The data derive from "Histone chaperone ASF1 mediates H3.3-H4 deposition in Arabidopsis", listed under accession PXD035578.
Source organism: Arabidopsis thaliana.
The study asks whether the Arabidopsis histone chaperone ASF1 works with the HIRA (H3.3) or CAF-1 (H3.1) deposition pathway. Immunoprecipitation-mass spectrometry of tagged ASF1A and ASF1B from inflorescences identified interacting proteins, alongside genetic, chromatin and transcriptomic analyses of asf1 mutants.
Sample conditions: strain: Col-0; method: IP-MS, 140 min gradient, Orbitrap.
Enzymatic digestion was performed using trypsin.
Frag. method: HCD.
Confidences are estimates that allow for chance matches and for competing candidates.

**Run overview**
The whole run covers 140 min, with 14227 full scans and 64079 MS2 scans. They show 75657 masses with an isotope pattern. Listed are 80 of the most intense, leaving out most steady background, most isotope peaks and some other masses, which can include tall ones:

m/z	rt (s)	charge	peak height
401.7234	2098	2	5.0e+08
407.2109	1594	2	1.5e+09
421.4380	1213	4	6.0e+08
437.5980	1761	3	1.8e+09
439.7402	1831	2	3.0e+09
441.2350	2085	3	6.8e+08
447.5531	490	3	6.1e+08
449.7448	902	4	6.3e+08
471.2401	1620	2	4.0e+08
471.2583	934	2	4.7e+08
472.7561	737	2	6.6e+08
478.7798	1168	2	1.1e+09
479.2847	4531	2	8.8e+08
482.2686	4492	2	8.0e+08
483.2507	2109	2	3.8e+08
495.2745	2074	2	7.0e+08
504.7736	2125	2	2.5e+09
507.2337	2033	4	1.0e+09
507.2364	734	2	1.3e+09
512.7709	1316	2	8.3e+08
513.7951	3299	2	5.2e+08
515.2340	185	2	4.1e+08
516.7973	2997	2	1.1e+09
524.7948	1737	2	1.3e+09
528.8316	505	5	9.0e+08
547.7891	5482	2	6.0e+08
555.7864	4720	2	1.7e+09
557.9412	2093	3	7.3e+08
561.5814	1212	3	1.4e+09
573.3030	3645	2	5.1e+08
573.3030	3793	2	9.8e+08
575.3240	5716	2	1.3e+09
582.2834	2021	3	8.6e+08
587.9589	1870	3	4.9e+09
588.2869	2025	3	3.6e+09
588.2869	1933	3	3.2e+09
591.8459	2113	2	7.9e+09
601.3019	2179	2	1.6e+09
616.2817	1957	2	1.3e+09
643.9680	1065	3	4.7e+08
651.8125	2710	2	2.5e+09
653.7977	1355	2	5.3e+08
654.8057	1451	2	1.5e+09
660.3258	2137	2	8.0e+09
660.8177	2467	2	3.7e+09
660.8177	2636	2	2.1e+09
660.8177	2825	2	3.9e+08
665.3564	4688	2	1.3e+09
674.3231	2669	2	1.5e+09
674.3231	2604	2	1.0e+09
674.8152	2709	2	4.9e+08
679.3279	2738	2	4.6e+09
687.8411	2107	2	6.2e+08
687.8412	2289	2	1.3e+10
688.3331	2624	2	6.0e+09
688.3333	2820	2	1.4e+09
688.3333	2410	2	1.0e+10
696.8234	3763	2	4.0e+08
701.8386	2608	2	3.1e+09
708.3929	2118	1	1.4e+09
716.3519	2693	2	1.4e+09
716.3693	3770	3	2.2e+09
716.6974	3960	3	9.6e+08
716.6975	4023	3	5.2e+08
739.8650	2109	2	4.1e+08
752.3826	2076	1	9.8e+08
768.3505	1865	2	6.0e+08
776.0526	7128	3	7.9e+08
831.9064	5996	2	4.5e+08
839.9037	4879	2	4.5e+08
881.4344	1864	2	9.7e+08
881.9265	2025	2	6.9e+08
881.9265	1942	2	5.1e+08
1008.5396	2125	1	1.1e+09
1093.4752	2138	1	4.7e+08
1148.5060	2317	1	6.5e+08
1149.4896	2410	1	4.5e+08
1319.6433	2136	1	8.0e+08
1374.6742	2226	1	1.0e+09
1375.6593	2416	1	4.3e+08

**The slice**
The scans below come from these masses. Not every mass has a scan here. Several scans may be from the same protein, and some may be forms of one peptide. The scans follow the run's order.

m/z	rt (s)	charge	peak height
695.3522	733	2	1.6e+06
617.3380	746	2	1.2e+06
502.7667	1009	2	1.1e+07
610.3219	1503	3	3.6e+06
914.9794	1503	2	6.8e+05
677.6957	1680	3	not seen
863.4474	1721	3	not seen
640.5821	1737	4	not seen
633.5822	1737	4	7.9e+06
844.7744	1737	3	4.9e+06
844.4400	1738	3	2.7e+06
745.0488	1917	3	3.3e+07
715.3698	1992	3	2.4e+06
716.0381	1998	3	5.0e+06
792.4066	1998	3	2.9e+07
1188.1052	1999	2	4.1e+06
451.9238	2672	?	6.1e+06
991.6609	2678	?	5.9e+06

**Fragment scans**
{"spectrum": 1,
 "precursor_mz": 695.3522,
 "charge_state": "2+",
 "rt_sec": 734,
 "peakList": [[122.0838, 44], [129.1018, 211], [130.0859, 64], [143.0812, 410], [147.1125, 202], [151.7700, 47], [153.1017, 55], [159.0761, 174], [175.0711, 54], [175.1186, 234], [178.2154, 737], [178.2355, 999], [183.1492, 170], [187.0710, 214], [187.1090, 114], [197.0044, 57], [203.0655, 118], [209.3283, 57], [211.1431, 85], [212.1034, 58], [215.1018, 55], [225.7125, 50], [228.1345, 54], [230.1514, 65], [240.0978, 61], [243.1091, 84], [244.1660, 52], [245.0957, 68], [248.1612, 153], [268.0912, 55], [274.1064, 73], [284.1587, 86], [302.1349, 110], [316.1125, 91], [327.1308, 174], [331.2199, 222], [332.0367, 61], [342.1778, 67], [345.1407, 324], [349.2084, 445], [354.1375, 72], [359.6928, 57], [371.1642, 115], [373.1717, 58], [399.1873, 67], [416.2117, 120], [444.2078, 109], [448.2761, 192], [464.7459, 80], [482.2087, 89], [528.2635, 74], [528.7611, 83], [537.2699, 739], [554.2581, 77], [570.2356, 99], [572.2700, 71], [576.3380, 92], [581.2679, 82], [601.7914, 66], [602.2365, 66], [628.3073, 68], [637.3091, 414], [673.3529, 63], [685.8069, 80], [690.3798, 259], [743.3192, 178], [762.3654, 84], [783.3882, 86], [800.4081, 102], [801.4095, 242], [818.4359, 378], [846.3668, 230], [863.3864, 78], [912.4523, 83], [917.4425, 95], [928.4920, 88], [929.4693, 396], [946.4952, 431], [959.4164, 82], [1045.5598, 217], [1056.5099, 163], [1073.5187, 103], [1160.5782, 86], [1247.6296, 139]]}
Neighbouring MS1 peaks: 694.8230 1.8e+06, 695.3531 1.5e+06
Fragment ions: y1 = 147.1125, y2 = 248.1612, y3 = 349.2084, y4 = 448.2761, y5 = 576.3380, y6 = 690.3798, y7 = 818.4359, y8 = 946.4952, y9 = 1045.5598, y10 = 1160.5782, y11 = 1247.6296, b2 = 143.0812, b4 = 345.1407, b5 = 444.2078, b6 = 572.2700, y1-18 = 129.1018, y1-17 = 130.0859, y2-18 = 230.1514, y6-17 = 673.3529, y7-17 = 801.4095, y8-18 = 928.4920, y8-17 = 929.4693, y8-18^2+ = 464.7459, b3-18 = 212.1034, b4-18 = 327.1308, b6-18 = 554.2581, a5 = 416.2117, int(SDV) = 302.1349, int(NQV) = 342.1778, int(QQN) = 371.1642, int(ASDV) = 373.1717
Putative IDs: {"AASDVQQNQVTTK": "very high"}
Protein: Protein HIRA (HIRA, Q9LXN4)

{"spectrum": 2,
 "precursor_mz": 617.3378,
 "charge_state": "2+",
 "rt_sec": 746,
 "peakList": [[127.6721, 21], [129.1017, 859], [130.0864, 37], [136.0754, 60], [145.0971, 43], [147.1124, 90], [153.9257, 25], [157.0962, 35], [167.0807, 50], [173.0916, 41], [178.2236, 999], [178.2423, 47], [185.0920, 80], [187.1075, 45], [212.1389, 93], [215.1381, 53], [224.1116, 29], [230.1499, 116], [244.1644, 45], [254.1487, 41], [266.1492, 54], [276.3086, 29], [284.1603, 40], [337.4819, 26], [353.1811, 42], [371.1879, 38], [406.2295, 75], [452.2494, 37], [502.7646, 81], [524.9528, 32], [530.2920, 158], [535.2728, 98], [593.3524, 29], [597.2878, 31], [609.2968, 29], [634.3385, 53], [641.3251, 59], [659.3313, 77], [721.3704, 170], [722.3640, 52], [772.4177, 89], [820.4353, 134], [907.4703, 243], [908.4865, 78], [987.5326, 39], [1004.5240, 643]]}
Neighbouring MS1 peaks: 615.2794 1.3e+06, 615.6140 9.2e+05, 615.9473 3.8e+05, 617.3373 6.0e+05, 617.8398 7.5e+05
Fragment ions: y1 = 147.1124, y4 = 406.2295, y5 = 535.2728, y6 = 634.3385, y7 = 721.3704, y8 = 820.4353, y9 = 907.4703, y10 = 1004.5240, y10^2+ = 502.7646, b2 = 230.1499, y1-18 = 129.1017, y1-17 = 130.0864, b2-18 = 212.1389, int(PSV-18) = 266.1492, int(PSV) = 284.1603
Putative IDs: {"TKPSVSVESTAK": "very high"}
Protein: Protein HIRA (HIRA, Q9LXN4)

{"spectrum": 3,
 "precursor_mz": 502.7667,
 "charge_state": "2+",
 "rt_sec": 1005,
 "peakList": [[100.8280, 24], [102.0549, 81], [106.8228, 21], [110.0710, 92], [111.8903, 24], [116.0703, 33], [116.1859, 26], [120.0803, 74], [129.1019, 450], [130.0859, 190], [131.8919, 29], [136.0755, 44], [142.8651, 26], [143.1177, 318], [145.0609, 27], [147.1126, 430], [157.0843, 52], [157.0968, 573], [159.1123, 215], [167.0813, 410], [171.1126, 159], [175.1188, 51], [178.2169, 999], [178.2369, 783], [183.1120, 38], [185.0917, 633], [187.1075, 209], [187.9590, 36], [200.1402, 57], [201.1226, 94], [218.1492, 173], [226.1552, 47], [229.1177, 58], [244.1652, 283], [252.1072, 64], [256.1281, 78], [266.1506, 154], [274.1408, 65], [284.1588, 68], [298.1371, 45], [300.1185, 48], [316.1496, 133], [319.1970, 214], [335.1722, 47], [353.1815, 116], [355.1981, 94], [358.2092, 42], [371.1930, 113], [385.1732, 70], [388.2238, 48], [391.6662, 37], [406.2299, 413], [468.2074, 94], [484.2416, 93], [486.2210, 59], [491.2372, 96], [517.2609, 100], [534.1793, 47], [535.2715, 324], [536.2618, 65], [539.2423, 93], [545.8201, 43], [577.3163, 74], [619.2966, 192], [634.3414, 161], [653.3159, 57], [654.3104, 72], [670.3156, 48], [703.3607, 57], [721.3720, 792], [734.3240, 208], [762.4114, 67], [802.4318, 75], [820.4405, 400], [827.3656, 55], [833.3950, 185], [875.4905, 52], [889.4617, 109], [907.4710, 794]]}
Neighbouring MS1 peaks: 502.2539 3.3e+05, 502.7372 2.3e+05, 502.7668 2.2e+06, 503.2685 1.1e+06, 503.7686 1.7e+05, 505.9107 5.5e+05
Compared with scan 2, the neutral mass is about 229.14 Da lighter. Recurring here: scan 2's y1, y4, y5, y6, y7, y8 and y9.
Fragment ions: y1 = 147.1126, y2 = 218.1492, y3 = 319.1970, y4 = 406.2299, y5 = 535.2715, y6 = 634.3414, y7 = 721.3720, y8 = 820.4405, y9 = 907.4710, b2 = 185.0917, b3 = 284.1588, b4 = 371.1930, y1-18 = 129.1019, y1-17 = 130.0859, y2-18 = 200.1402, y2-17 = 201.1226, y5-18 = 517.2609, y7-18 = 703.3607, y8-18 = 802.4318, y9-18 = 889.4617, b2-18 = 167.0813, b3-18 = 266.1506, b4-18 = 353.1815, a2 = 157.0968, int(SV-28) = 159.1123, int(SV) = 187.1075, int(VE) = 229.1177, int(SVS-18) = 256.1281, int(SVS) = 274.1408, int(SVE-18) = 298.1371, int(SVE) = 316.1496, E immonium = 102.0549
Putative IDs: {"PSVSVESTAK": "very high"}
Protein: Protein HIRA (HIRA, Q9LXN4)

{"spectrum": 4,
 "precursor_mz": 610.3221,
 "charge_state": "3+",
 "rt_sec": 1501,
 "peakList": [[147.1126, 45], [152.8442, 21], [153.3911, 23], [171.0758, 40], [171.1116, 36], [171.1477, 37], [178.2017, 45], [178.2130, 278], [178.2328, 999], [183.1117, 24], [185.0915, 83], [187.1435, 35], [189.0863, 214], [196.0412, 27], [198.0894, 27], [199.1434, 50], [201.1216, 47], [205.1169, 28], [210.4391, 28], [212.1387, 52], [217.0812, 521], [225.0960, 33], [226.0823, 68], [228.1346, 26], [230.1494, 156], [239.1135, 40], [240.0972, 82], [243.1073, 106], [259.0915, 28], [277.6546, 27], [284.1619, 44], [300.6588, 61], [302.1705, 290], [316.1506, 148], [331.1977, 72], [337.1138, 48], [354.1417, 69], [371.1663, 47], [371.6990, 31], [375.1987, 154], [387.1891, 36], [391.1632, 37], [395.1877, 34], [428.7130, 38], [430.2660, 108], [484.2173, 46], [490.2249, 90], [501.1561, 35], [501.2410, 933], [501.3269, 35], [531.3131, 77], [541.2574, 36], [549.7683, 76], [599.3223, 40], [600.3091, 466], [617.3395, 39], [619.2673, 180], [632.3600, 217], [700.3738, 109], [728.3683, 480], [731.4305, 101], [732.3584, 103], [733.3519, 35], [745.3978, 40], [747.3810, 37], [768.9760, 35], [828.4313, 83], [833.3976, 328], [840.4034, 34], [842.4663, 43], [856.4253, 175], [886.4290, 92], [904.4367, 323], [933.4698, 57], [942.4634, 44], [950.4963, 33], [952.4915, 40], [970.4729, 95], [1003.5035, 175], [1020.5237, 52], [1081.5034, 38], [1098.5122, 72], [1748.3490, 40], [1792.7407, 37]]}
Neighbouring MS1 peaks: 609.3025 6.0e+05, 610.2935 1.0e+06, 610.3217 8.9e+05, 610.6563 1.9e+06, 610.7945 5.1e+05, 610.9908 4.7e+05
Fragment ions: y2 = 205.1169, y3 = 302.1705, y4 = 430.2660, y5 = 531.3131, y6 = 632.3600, y7 = 731.4305, b5 = 501.2410, b6 = 600.3091, b6^2+ = 300.6588, b7 = 728.3683, b8 = 856.4253, b8^2+ = 428.7130, b9 = 970.4729, b10^2+ = 549.7683, y3-18 = 284.1619, y8-17 = 842.4663, b5-17 = 484.2173, b10-17 = 1081.5034, b10-17^2+ = 541.2574, a7 = 700.3738, a8 = 828.4313, int(TTK) = 331.1977, int(QQN) = 371.1663
Putative IDs: {"RAASDVQQNQVTTKPSV": "very high"}
Protein: Protein HIRA (HIRA, Q9LXN4)

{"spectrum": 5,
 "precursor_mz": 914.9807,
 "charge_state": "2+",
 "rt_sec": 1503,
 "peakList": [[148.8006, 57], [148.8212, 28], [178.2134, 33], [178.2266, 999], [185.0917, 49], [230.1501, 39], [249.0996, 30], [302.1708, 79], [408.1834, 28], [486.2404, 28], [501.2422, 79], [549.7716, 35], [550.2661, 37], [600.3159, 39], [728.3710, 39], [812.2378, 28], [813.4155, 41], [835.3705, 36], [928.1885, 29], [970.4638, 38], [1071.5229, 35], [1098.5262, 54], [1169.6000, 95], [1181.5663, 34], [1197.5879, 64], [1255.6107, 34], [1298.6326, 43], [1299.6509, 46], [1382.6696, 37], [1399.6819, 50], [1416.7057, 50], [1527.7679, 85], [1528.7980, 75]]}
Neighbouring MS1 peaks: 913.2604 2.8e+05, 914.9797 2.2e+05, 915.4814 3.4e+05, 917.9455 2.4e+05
The same neutral mass as scan 4, in a different charge state and at about the same time. Recurring here: that scan's b5, b6, b7, b9, b10^2+ and y3.
Fragment ions: y3 = 302.1708, b5 = 501.2422, b6 = 600.3159, b7 = 728.3710, b9 = 970.4638, b10 = 1098.5262, b10^2+ = 549.7716, b11 = 1197.5879, b12 = 1298.6326, b13 = 1399.6819, b14 = 1527.7679, b13-17 = 1382.6696, a11 = 1169.6000
Putative IDs: {"RAASDVQQNQVTTKPSV": "very high"}
Protein: Protein HIRA (HIRA, Q9LXN4)

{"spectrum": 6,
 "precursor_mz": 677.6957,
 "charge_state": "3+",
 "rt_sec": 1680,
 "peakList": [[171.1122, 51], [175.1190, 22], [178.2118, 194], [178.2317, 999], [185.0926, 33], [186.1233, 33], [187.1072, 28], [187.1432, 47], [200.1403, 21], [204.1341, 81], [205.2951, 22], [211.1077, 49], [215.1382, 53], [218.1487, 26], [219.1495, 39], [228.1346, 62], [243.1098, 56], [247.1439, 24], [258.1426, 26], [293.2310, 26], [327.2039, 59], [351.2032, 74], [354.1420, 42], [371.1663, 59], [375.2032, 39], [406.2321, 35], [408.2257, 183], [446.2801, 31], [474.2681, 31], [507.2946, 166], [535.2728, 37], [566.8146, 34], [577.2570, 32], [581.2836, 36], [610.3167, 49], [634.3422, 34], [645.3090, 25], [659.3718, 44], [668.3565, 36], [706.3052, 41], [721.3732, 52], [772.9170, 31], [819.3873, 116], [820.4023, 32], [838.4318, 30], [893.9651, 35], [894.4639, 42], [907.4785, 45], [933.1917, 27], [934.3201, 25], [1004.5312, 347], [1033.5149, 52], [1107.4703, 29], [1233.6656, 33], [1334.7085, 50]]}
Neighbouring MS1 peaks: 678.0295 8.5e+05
Compared with scan 2, this peptide measures about 797.40 Da heavier. The peaks in common include scan 2's y4, y5, y6, y7, y9 and y10.
Fragment ions: y2 = 218.1487, y4 = 406.2321, y5 = 535.2728, y6 = 634.3422, y7 = 721.3732, y9 = 907.4785, y10 = 1004.5312, y11^2+ = 566.8146, y12 = 1233.6656, y13 = 1334.7085, y16^2+ = 838.4318, b2 = 228.1346, y15-17^2+ = 772.9170, y17-17^2+ = 893.9651, b2-17 = 211.1077, a2 = 200.1403, int(TKP) = 327.2039, int(QQN) = 371.1663, y17-17^2+ isotope = 894.4639
Putative IDs: {"VQQNQVTTKPSVSVESTAK": "very high"}
Protein: Protein HIRA (HIRA, Q9LXN4)

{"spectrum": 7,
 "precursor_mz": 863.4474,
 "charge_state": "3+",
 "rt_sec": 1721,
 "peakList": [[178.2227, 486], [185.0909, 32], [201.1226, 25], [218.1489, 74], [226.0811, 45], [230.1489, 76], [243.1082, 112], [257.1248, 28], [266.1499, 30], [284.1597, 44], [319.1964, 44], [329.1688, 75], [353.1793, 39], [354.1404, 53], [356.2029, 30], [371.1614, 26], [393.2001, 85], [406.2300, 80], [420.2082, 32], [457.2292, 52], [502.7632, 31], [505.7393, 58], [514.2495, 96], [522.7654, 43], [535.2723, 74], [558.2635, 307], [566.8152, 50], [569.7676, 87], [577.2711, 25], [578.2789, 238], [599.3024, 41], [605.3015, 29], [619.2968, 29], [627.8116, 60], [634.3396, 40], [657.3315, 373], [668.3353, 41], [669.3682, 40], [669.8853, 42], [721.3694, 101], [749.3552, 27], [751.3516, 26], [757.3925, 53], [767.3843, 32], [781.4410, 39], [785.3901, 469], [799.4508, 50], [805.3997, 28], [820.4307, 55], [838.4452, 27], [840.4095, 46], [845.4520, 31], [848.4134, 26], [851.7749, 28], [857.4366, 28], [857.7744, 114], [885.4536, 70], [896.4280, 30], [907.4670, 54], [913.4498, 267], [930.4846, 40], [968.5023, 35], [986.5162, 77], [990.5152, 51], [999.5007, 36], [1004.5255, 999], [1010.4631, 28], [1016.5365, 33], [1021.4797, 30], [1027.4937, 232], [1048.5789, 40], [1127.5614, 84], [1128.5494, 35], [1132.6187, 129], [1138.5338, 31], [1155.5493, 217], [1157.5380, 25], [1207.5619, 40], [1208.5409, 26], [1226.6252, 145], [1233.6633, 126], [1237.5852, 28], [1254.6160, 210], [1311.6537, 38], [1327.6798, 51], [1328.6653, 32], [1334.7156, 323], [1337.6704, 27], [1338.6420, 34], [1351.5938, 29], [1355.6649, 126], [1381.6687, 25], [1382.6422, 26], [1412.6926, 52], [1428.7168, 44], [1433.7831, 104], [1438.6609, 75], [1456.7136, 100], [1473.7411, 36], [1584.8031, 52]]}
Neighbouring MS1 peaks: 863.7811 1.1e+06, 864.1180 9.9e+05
Relative to scan 6, this peptide measures about 557.26 Da heavier. Recurring here: scan 6's y6, y7, y9, y10, y11^2+, y12, y13 and y16^2+. Shifted by that mass: that scan's b2 to 785.3901 (b7 here).
Fragment ions: y2 = 218.1489, y3 = 319.1964, y4 = 406.2300, y5 = 535.2723, y6 = 634.3396, y7 = 721.3694, y9 = 907.4670, y10 = 1004.5255, y10^2+ = 502.7632, y11 = 1132.6187, y11^2+ = 566.8152, y12 = 1233.6633, y13 = 1334.7156, y14 = 1433.7831, y16^2+ = 838.4452, b3 = 356.2029, b5 = 558.2635, b6 = 657.3315, b6^2+ = 329.1688, b7 = 785.3901, b7^2+ = 393.2001, b8 = 913.4498, b8^2+ = 457.2292, b9 = 1027.4937, b9^2+ = 514.2495, b10 = 1155.5493, b10^2+ = 578.2789, b11 = 1254.6160, b11^2+ = 627.8116, b12 = 1355.6649, b13 = 1456.7136, b14 = 1584.8031, y2-17 = 201.1226, y10-18 = 986.5162, b7-18 = 767.3843, b8-17 = 896.4280, b9-17 = 1010.4631, b9-17^2+ = 505.7393, b10-17^2+ = 569.7676, b11-17 = 1237.5852, b11-17^2+ = 619.2968, b12-17 = 1338.6420, a7 = 757.3925, a8 = 885.4536, a9 = 999.5007, a10 = 1127.5614, a11 = 1226.6252, a13 = 1428.7168, precursor-18^3+ = 857.4366, precursor-17^3+ = 857.7744, int(PS) = 185.0909, int(TK) = 230.1489, int(QN) = 243.1082, int(QQ) = 257.1248, int(PSV-18) = 266.1499, int(PSV) = 284.1597, int(PSVSVE) = 599.3024
Putative IDs: {"[Carbamidomethyl]-RAASDVQQNQVTTKPSVSVESTAK": "moderate"}
Protein: Protein HIRA (HIRA, Q9LXN4), if the peptide is right

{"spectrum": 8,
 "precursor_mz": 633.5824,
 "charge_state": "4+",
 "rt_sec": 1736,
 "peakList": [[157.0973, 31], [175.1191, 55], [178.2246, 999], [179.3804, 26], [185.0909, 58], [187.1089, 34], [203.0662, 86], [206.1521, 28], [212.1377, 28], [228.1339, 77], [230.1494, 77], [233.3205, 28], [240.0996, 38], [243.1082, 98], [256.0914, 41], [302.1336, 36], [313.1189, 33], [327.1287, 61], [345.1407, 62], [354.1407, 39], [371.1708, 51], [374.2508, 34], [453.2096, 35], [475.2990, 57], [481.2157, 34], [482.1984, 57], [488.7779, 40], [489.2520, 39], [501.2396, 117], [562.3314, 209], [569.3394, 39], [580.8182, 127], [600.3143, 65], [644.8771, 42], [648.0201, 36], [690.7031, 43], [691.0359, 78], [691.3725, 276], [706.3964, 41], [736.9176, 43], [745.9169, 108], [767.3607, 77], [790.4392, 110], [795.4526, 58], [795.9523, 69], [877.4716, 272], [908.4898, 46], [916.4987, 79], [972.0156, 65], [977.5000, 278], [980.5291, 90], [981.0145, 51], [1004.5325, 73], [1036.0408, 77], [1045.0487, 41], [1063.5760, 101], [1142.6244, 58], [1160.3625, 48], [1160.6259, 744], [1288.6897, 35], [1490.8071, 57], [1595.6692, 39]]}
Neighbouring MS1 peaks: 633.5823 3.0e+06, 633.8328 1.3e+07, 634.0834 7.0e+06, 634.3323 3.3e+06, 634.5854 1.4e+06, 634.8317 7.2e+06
Fragment ions: y1 = 175.1191, y3 = 374.2508, y4 = 475.2990, y5 = 562.3314, y6 = 691.3725, y7 = 790.4392, y8 = 877.4716, y9^2+ = 488.7779, y10 = 1063.5760, y11 = 1160.6259, y11^2+ = 580.8182, y14 = 1490.8071, y14^2+ = 745.9169, y15^2+ = 795.4526, y17^2+ = 916.4987, y18^2+ = 980.5291, b4 = 345.1407, y11-18 = 1142.6244, y14-18^2+ = 736.9176, y18-17^2+ = 972.0156, y19-17^2+ = 1036.0408, b4-18 = 327.1287, int(PS-28) = 157.0973, int(PS) = 185.0909, int(SV) = 187.1089, int(SD) = 203.0662, int(TK-18) = 212.1377, int(VQ) = 228.1339, int(TK) = 230.1494, int(QN) = 243.1082, int(SDV) = 302.1336, int(QQN) = 371.1708, y15^2+ isotope = 795.9523
Putative IDs: {"AASDVQQNQVTTKPSVSVESTAKR": "very high"}
Protein: Protein HIRA (HIRA, Q9LXN4)

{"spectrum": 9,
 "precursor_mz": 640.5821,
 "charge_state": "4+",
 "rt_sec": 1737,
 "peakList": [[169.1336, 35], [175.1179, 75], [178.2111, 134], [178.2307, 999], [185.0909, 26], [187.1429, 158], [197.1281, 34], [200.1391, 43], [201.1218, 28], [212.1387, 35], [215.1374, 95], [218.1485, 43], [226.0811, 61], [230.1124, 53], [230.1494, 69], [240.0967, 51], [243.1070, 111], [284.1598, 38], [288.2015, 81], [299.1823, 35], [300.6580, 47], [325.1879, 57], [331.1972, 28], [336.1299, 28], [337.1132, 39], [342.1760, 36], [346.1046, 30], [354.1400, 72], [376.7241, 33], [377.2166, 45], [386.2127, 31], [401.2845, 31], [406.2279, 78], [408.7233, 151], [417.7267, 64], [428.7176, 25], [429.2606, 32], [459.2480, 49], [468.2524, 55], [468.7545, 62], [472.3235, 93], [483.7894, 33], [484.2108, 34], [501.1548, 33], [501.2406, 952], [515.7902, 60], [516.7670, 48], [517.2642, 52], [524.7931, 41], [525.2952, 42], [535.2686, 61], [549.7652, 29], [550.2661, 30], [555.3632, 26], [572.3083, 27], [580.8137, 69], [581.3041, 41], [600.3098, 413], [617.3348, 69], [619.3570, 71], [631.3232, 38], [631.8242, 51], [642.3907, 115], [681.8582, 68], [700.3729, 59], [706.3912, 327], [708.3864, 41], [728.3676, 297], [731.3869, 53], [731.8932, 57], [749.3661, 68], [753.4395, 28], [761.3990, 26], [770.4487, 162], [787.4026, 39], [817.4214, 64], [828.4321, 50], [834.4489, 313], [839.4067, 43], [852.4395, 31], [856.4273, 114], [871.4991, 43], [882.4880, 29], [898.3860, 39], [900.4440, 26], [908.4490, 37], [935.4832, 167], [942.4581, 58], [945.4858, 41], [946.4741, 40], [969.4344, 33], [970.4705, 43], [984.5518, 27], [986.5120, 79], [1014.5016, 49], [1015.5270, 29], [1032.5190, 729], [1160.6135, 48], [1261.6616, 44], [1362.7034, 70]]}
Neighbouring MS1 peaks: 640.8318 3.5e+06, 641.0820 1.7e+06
Against scan 6, this peptide measures about 528.23 Da heavier. The peaks in common include that scan's y2, y4 and y5.
Fragment ions: y2 = 218.1485, y4 = 406.2279, y5 = 535.2686, y7 = 749.3661, y10 = 1032.5190, y10^2+ = 516.7670, y11 = 1160.6135, y11^2+ = 580.8137, y12 = 1261.6616, y13 = 1362.7034, y13^2+ = 681.8582, y14^2+ = 731.3869, y16^2+ = 852.4395, b3 = 299.1823, b4 = 386.2127, b5 = 501.2406, b6 = 600.3098, b6^2+ = 300.6580, b7 = 728.3676, b8 = 856.4273, b8^2+ = 428.7176, b9 = 970.4705, b10^2+ = 549.7652, y2-18 = 200.1391, y2-17 = 201.1218, y5-18 = 517.2642, y10-18 = 1014.5016, b5-17 = 484.2108, b8-17 = 839.4067, a7 = 700.3729, a8 = 828.4321, int(PS) = 185.0909, int(TK-18) = 212.1387, int(AAS) = 230.1124, int(TK) = 230.1494, int(QN) = 243.1070, int(PSV) = 284.1598, int(TTK) = 331.1972, int(NQV) = 342.1760, b10^2+ isotope = 550.2661, y14^2+ isotope = 731.8932
Putative IDs: {"RAASDVQQNQVTTKPSVS[Formyl]VESTAK": "high"}
Protein: Protein HIRA (HIRA, Q9LXN4)

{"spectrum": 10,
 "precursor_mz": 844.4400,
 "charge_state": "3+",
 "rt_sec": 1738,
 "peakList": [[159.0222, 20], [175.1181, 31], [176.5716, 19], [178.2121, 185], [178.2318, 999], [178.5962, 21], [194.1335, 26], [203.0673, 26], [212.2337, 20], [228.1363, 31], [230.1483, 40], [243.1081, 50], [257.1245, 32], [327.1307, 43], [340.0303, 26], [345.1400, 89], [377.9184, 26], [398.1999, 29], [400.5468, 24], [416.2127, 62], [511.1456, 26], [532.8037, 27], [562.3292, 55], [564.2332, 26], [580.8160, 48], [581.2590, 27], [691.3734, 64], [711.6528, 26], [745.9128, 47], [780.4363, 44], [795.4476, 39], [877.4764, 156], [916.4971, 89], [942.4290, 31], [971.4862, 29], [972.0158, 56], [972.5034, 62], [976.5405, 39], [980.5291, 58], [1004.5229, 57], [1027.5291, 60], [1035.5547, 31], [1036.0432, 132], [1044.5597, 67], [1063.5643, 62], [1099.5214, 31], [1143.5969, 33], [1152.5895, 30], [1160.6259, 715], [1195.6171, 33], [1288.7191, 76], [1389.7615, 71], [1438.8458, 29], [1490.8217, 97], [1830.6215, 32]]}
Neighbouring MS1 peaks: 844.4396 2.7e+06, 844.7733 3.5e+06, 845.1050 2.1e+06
The same neutral mass as scan 8, at another charge and at about the same time. Shared peaks include scan 8's y10, y11, y11^2+, y14, y14^2+, y15^2+, y17^2+ and y18^2+.
Fragment ions: y1 = 175.1181, y5 = 562.3292, y6 = 691.3734, y8 = 877.4764, y9 = 976.5405, y10 = 1063.5643, y11 = 1160.6259, y11^2+ = 580.8160, y12 = 1288.7191, y13 = 1389.7615, y14 = 1490.8217, y14^2+ = 745.9128, y15^2+ = 795.4476, y17^2+ = 916.4971, y18^2+ = 980.5291, y19^2+ = 1044.5597, b4 = 345.1400, b9 = 942.4290, y11-17 = 1143.5969, y18-17^2+ = 972.0158, y19-18^2+ = 1035.5547, y19-17^2+ = 1036.0432, b4-18 = 327.1307, int(SD) = 203.0673, int(VQ) = 228.1363, int(TK) = 230.1483, int(QN) = 243.1081, int(QQ) = 257.1245
Putative IDs: {"AASDVQQNQVTTKPSVSVESTAKR": "very high"}
Protein: Protein HIRA (HIRA, Q9LXN4)

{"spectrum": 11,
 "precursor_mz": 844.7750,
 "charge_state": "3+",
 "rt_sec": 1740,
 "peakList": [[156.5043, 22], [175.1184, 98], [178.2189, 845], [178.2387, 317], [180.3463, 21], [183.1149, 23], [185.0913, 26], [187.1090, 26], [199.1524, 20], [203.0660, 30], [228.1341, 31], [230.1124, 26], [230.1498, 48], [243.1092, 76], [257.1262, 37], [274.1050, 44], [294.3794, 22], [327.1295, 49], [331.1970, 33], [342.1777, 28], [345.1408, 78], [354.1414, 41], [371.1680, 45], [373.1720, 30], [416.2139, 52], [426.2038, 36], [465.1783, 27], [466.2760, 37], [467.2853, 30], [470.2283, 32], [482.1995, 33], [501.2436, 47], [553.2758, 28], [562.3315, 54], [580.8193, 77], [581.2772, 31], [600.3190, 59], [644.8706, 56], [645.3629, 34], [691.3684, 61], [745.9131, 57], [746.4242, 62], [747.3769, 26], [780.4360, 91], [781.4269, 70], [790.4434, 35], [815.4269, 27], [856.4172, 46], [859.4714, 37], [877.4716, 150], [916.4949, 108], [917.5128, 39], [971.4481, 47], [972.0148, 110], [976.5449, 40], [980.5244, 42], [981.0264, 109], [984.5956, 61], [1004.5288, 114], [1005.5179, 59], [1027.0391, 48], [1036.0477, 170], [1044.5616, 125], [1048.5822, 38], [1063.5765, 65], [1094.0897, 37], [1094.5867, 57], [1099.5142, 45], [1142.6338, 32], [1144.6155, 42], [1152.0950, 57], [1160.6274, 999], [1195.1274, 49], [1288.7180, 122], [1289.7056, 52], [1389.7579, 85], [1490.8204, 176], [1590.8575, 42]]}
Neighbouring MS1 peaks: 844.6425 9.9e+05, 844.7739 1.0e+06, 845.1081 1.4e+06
Fragment ions: y1 = 175.1184, y5 = 562.3315, y6 = 691.3684, y7 = 790.4434, y8 = 877.4716, y9 = 976.5449, y10 = 1063.5765, y11 = 1160.6274, y11^2+ = 580.8193, y12 = 1288.7180, y12^2+ = 644.8706, y13 = 1389.7579, y14 = 1490.8204, y14^2+ = 745.9131, y16^2+ = 859.4714, y17^2+ = 916.4949, y18^2+ = 980.5244, y19^2+ = 1044.5616, y20^2+ = 1094.0897, y22^2+ = 1195.1274, b3 = 230.1124, b4 = 345.1408, y11-18 = 1142.6338, y18-17^2+ = 972.0148, y19-17^2+ = 1036.0477, b4-18 = 327.1295, b5-18 = 426.2038, int(PS) = 185.0913, int(SV) = 187.1090, int(SD) = 203.0660, int(VQ) = 228.1341, int(TK) = 230.1498, int(QN) = 243.1092, int(QQ) = 257.1262, int(ASD) = 274.1050, int(TTK) = 331.1970, int(NQV) = 342.1777, int(QQN) = 371.1680, int(ASDV) = 373.1720, y18^2+ isotope = 981.0264, y20^2+ isotope = 1094.5867
Putative IDs: {"AASDVQQNQVTTKPSVSVESTAKR with an M+1 precursor": "very high"}
Protein: Protein HIRA (HIRA, Q9LXN4)

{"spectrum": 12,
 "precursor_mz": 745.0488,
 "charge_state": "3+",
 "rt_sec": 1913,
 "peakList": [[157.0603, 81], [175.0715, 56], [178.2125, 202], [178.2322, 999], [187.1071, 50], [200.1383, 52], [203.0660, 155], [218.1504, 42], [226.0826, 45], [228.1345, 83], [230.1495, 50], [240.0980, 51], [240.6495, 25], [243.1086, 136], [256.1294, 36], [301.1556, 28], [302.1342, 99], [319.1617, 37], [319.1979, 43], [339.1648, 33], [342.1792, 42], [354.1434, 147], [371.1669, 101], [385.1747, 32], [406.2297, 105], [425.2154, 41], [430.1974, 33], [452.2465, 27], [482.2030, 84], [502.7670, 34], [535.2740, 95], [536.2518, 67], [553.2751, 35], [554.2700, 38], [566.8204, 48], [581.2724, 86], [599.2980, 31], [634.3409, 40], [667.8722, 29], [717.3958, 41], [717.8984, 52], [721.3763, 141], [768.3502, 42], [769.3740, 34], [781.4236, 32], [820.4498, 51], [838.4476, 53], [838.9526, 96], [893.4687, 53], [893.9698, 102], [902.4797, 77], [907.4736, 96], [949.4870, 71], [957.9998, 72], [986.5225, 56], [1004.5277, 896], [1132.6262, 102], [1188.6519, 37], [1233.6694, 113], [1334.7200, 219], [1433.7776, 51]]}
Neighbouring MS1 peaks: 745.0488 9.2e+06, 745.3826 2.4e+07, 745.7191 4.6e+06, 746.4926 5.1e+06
Compared with scan 6, this peptide measures about 202.06 Da heavier. The peaks in common include that scan's y6, y7, y9, y10, y11^2+, y12, y13 and y16^2+. Moved by the same mass: scan 6's b2 to 430.1974 (b4 here).
Fragment ions: y2 = 218.1504, y3 = 319.1979, y4 = 406.2297, y5 = 535.2740, y6 = 634.3409, y7 = 721.3763, y8 = 820.4498, y9 = 907.4736, y10 = 1004.5277, y10^2+ = 502.7670, y11 = 1132.6262, y11^2+ = 566.8204, y12 = 1233.6694, y13 = 1334.7200, y13^2+ = 667.8722, y14 = 1433.7776, y14^2+ = 717.3958, y15^2+ = 781.4236, y16^2+ = 838.4476, y17^2+ = 902.4797, b2 = 203.0660, b3 = 302.1342, b4 = 430.1974, y2-18 = 200.1383, y10-18 = 986.5225, y17-18^2+ = 893.4687, y17-17^2+ = 893.9698, y18-17^2+ = 957.9998, a2 = 175.0715, int(SV) = 187.1071, int(VQ) = 228.1345, int(TK) = 230.1495, int(QN) = 243.1086, int(NQV) = 342.1792, int(QQN) = 371.1669, y14^2+ isotope = 717.8984, y16^2+ isotope = 838.9526
Putative IDs: {"SDVQQNQVTTKPSVSVESTAK": "very high"}
Protein: Protein HIRA (HIRA, Q9LXN4)

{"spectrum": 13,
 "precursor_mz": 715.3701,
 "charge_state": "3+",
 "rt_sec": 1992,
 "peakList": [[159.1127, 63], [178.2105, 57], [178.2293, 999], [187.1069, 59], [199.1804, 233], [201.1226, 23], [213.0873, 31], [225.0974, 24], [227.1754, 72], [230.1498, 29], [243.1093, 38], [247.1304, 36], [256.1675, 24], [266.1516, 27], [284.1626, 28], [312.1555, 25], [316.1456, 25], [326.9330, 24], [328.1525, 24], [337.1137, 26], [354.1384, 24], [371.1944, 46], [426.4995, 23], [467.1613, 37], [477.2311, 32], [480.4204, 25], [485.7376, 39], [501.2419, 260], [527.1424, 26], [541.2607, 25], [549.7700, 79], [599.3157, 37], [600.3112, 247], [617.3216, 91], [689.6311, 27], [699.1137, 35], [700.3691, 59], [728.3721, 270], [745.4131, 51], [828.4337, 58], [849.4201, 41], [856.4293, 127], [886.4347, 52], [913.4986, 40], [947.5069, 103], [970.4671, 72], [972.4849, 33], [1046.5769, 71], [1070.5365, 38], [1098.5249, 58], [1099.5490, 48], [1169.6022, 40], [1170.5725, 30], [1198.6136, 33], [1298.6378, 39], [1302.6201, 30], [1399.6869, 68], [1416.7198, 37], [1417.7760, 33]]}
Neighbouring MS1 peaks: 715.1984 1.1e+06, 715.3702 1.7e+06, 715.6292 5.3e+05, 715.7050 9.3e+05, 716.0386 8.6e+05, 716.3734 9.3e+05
Against scan 5, the neutral mass is about 315.14 Da heavier. Recurring here: that scan's b5, b6, b7, b9, b10, b10^2+, b12 and b13. Moved by the same mass: that scan's y3 to 617.3216 (y6 here).
Fragment ions: y2 = 247.1304, y6 = 617.3216, y7 = 745.4131, y9 = 947.5069, y10 = 1046.5769, y13 = 1416.7198, b5 = 501.2419, b6 = 600.3112, b7 = 728.3721, b8 = 856.4293, b9 = 970.4671, b9^2+ = 485.7376, b10 = 1098.5249, b10^2+ = 549.7700, b12 = 1298.6378, b13 = 1399.6869, y3-18 = 316.1456, y8-18 = 828.4337, y13-17^2+ = 700.3691, b9-17^2+ = 477.2311, b10-17^2+ = 541.2607, a10 = 1070.5365, int(SV-28) = 159.1127, int(SV) = 187.1069, int(VT) = 201.1226, int(TK) = 230.1498, int(QN) = 243.1093, int(PSV-18) = 266.1516, int(PSV) = 284.1626, int(PSVS) = 371.1944
Putative IDs: {"RAASDVQQNQVTTKPSVSVE": "very high"}
Protein: Protein HIRA (HIRA, Q9LXN4)

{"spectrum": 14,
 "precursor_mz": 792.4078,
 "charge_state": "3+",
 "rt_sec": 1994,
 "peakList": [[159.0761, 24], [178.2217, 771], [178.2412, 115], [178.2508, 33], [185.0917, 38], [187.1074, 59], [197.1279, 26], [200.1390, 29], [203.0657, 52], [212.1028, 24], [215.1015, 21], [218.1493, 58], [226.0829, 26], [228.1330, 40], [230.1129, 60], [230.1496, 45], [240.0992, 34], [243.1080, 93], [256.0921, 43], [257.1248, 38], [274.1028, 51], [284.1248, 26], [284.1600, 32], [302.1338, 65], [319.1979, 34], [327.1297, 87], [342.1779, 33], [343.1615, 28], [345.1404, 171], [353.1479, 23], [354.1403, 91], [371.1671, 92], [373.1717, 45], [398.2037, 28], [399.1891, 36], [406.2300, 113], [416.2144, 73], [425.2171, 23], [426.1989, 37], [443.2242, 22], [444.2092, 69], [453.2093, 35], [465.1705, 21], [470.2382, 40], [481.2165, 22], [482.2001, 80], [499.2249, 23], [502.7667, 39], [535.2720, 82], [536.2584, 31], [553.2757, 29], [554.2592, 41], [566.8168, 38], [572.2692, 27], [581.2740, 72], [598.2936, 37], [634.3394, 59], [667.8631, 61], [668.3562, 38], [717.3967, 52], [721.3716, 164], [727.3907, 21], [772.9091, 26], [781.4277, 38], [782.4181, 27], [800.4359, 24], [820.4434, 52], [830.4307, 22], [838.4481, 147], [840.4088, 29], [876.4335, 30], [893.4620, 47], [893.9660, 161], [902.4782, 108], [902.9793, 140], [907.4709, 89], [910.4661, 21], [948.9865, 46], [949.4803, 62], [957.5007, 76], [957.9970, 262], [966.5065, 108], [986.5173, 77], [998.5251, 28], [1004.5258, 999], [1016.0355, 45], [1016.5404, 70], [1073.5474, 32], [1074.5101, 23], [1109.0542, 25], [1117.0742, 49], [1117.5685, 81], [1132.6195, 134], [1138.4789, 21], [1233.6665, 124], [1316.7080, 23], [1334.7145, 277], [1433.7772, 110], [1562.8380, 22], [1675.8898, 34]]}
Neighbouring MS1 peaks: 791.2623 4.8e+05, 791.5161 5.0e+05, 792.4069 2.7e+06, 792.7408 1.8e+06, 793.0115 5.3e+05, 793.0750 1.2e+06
Relative to scan 12, the neutral mass is about 142.08 Da heavier. Shared peaks include scan 12's y12, y13, y13^2+, y14, y14^2+, y15^2+, y16^2+ and y17^2+. Shifted by that mass: that scan's b2 to 345.1404 (b4 here), b3 to 444.2092 (b5 here), b4 to 572.2692 (b6 here).
Fragment ions: y2 = 218.1493, y3 = 319.1979, y4 = 406.2300, y5 = 535.2720, y6 = 634.3394, y7 = 721.3716, y8 = 820.4434, y9 = 907.4709, y10 = 1004.5258, y10^2+ = 502.7667, y11 = 1132.6195, y11^2+ = 566.8168, y12 = 1233.6665, y13 = 1334.7145, y13^2+ = 667.8631, y14 = 1433.7772, y14^2+ = 717.3967, y15^2+ = 781.4277, y16 = 1675.8898, y16^2+ = 838.4481, y17^2+ = 902.4782, y18^2+ = 966.5065, y19^2+ = 1016.0355, y20^2+ = 1073.5474, y21^2+ = 1117.0742, b3 = 230.1129, b4 = 345.1404, b5 = 444.2092, b6 = 572.2692, y2-18 = 200.1390, y10-18 = 986.5173, y13-18 = 1316.7080, y15-17^2+ = 772.9091, y17-18^2+ = 893.4620, y17-17^2+ = 893.9660, y18-18^2+ = 957.5007, y18-17^2+ = 957.9970, b3-18 = 212.1028, b4-18 = 327.1297, b5-18 = 426.1989, b6-18 = 554.2592, a5 = 416.2144, int(AS) = 159.0761, int(PS) = 185.0917, int(SV) = 187.1074, int(SD) = 203.0657, int(DV) = 215.1015, int(VQ) = 228.1330, int(TK) = 230.1496, int(QN) = 243.1080, int(ASD-18) = 256.0921, int(QQ) = 257.1248, int(ASD) = 274.1028, int(SDV-18) = 284.1248, int(PSV) = 284.1600, int(SDV) = 302.1338, int(NQV) = 342.1779, int(DVQ) = 343.1615, int(QQN) = 371.1671, int(ASDV) = 373.1717, int(NQVT) = 443.2242, int(VQQN) = 470.2382, int(QQNQ) = 499.2249, y17^2+ isotope = 902.9793, y19^2+ isotope = 1016.5404, y21^2+ isotope = 1117.5685
Putative IDs: {"AASDVQQNQVTTKPSVSVESTAK": "very high"}
Protein: Protein HIRA (HIRA, Q9LXN4)

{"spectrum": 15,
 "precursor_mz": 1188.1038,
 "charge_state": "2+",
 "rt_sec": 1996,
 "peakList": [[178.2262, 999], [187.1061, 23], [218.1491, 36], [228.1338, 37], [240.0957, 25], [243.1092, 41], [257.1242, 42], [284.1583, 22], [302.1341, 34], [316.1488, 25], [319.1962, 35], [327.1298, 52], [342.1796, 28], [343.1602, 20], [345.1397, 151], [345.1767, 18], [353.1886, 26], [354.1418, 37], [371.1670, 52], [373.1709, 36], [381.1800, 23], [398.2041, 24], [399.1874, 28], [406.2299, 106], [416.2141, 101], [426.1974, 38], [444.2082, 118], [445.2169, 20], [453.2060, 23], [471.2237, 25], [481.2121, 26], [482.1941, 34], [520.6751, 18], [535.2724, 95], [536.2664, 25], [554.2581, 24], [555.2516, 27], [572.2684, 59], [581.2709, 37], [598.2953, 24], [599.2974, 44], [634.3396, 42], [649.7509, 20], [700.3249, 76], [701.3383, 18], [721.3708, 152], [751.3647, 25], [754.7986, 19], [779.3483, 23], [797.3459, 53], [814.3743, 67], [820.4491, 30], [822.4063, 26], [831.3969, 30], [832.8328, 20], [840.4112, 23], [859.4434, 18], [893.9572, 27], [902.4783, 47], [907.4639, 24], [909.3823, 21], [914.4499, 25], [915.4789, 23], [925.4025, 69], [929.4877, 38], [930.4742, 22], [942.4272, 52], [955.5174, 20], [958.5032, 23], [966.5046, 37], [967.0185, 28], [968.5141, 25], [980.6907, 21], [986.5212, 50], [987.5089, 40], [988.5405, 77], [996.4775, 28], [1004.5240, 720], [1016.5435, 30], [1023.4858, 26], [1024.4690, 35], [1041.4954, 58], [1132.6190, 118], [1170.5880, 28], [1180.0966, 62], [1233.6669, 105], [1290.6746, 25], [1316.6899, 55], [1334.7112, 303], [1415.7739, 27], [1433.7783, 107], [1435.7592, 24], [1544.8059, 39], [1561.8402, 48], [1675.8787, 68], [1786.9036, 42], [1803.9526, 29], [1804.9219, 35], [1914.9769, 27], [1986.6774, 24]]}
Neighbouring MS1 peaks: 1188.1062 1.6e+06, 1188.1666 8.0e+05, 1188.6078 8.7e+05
The same neutral mass as scan 14, at another charge and at about the same time. Shared peaks include scan 14's y10, y11, y12, y13, y14, y16, y17^2+ and y18^2+.
Fragment ions: y2 = 218.1491, y3 = 319.1962, y4 = 406.2299, y5 = 535.2724, y6 = 634.3396, y7 = 721.3708, y8 = 820.4491, y9 = 907.4639, y10 = 1004.5240, y11 = 1132.6190, y12 = 1233.6669, y13 = 1334.7112, y14 = 1433.7783, y15 = 1561.8402, y16 = 1675.8787, y17 = 1803.9526, y17^2+ = 902.4783, y18^2+ = 966.5046, b4 = 345.1397, b5 = 444.2082, b6 = 572.2684, b7 = 700.3249, b8 = 814.3743, b9 = 942.4272, b10 = 1041.4954, y10-18 = 986.5212, y10-17 = 987.5089, y13-18 = 1316.6899, y14-18 = 1415.7739, y15-17 = 1544.8059, y17-17 = 1786.9036, y17-17^2+ = 893.9572, y18-17 = 1914.9769, b4-18 = 327.1298, b5-18 = 426.1974, b6-18 = 554.2581, b8-17 = 797.3459, b9-17 = 925.4025, b10-18 = 1023.4858, b10-17 = 1024.4690, a5 = 416.2141, int(SV) = 187.1061, int(VQ) = 228.1338, int(QN) = 243.1092, int(QQ) = 257.1242, int(PSV) = 284.1583, int(SDV) = 302.1341, int(SVE) = 316.1488, int(NQV) = 342.1796, int(DVQ) = 343.1602, int(QQN) = 371.1670, int(ASDV) = 373.1709
Putative IDs: {"AASDVQQNQVTTKPSVSVESTAK": "very high"}
Protein: Protein HIRA (HIRA, Q9LXN4)

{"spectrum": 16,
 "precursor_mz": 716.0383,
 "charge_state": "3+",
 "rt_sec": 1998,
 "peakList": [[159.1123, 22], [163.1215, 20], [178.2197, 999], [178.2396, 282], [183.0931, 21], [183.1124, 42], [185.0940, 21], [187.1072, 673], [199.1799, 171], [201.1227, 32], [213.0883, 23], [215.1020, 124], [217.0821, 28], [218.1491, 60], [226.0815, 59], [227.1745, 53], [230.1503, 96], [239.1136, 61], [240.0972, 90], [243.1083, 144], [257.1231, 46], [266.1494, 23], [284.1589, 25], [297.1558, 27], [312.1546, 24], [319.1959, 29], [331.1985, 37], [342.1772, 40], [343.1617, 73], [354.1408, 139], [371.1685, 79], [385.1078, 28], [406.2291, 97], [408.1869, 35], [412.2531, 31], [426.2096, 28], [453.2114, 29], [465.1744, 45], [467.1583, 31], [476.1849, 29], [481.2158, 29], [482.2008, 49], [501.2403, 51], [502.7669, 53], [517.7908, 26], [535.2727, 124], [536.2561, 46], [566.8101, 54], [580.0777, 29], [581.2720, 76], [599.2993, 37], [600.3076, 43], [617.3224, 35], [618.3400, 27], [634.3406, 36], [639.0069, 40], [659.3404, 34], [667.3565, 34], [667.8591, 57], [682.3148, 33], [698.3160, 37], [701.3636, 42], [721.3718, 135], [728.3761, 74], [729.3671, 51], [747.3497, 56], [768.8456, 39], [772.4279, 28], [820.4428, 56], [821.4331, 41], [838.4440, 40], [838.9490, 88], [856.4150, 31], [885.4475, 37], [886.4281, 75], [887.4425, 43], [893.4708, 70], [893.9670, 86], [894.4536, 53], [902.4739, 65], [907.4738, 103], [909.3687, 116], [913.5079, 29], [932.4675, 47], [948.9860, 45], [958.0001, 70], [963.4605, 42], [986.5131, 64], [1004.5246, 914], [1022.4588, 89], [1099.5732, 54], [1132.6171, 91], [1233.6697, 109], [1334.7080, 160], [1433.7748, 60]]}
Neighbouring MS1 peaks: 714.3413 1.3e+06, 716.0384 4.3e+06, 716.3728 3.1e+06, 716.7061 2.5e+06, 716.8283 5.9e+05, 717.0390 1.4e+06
Compared with scan 12, the neutral mass is about 87.03 Da lighter. Recurring here: scan 12's y11, y11^2+, y12, y13, y13^2+, y14, y16^2+ and y17^2+. Shifted by that mass: that scan's b3 to 215.1020 (b2 here), b4 to 343.1617 (b3 here).
Fragment ions: y2 = 218.1491, y3 = 319.1959, y4 = 406.2291, y5 = 535.2727, y6 = 634.3406, y7 = 721.3718, y8 = 820.4428, y9 = 907.4738, y10 = 1004.5246, y10^2+ = 502.7669, y11 = 1132.6171, y11^2+ = 566.8101, y12 = 1233.6697, y13 = 1334.7080, y13^2+ = 667.8591, y14 = 1433.7748, y16^2+ = 838.4440, y17^2+ = 902.4739, b2 = 215.1020, b3 = 343.1617, y2-17 = 201.1227, y6-17 = 617.3224, y10-18 = 986.5131, y13-17^2+ = 659.3404, y15-18^2+ = 772.4279, y17-18^2+ = 893.4708, y17-17^2+ = 893.9670, y18-17^2+ = 958.0001, b4-18 = 453.2114, a2 = 187.1072, int(ES) = 217.0821, int(TK) = 230.1503, int(QN) = 243.1083, int(QQ) = 257.1231, int(PSV-18) = 266.1494, int(PSV) = 284.1589, int(TTK) = 331.1985, int(NQV) = 342.1772, int(QQN) = 371.1685, int(KPSV) = 412.2531, int(PSVSVE) = 599.2993
Putative IDs: {"DVQQNQVTTKPSVSVESTAK": "very high"}
Protein: Protein HIRA (HIRA, Q9LXN4)

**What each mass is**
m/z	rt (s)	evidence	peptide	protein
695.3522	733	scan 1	AASDVQQNQVTTK	HIRA
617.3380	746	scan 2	TKPSVSVESTAK	HIRA
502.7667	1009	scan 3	PSVSVESTAK	HIRA
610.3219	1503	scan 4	RAASDVQQNQVTTKPSV	HIRA
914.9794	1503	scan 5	RAASDVQQNQVTTKPSV	HIRA
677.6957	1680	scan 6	VQQNQVTTKPSVSVESTAK	HIRA
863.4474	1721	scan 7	[Carbamidomethyl]-RAASDVQQNQVTTKPSVSVESTAK (uncertain)	HIRA, if the peptide is right
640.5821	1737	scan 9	RAASDVQQNQVTTKPSVS[Formyl]VESTAK	HIRA
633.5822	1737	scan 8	AASDVQQNQVTTKPSVSVESTAKR	HIRA
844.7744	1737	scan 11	AASDVQQNQVTTKPSVSVESTAKR with an M+1 precursor	HIRA
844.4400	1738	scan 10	AASDVQQNQVTTKPSVSVESTAKR	HIRA
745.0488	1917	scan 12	SDVQQNQVTTKPSVSVESTAK	HIRA
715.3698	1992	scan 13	RAASDVQQNQVTTKPSVSVE	HIRA
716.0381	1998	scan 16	DVQQNQVTTKPSVSVESTAK	HIRA
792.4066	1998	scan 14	AASDVQQNQVTTKPSVSVESTAK	HIRA
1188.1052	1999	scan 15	AASDVQQNQVTTKPSVSVESTAK	HIRA
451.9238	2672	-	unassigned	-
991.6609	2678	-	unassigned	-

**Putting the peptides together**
- Scans 1, 2, 3, 4, 5, 6, 8, 9, 10, 11, 12, 13, 14, 15 and 16: 11 peptides of Protein HIRA (HIRA, Q9LXN4). These scans cover residues 417-441 of its 1024 residues. Scan 7 may belong here too.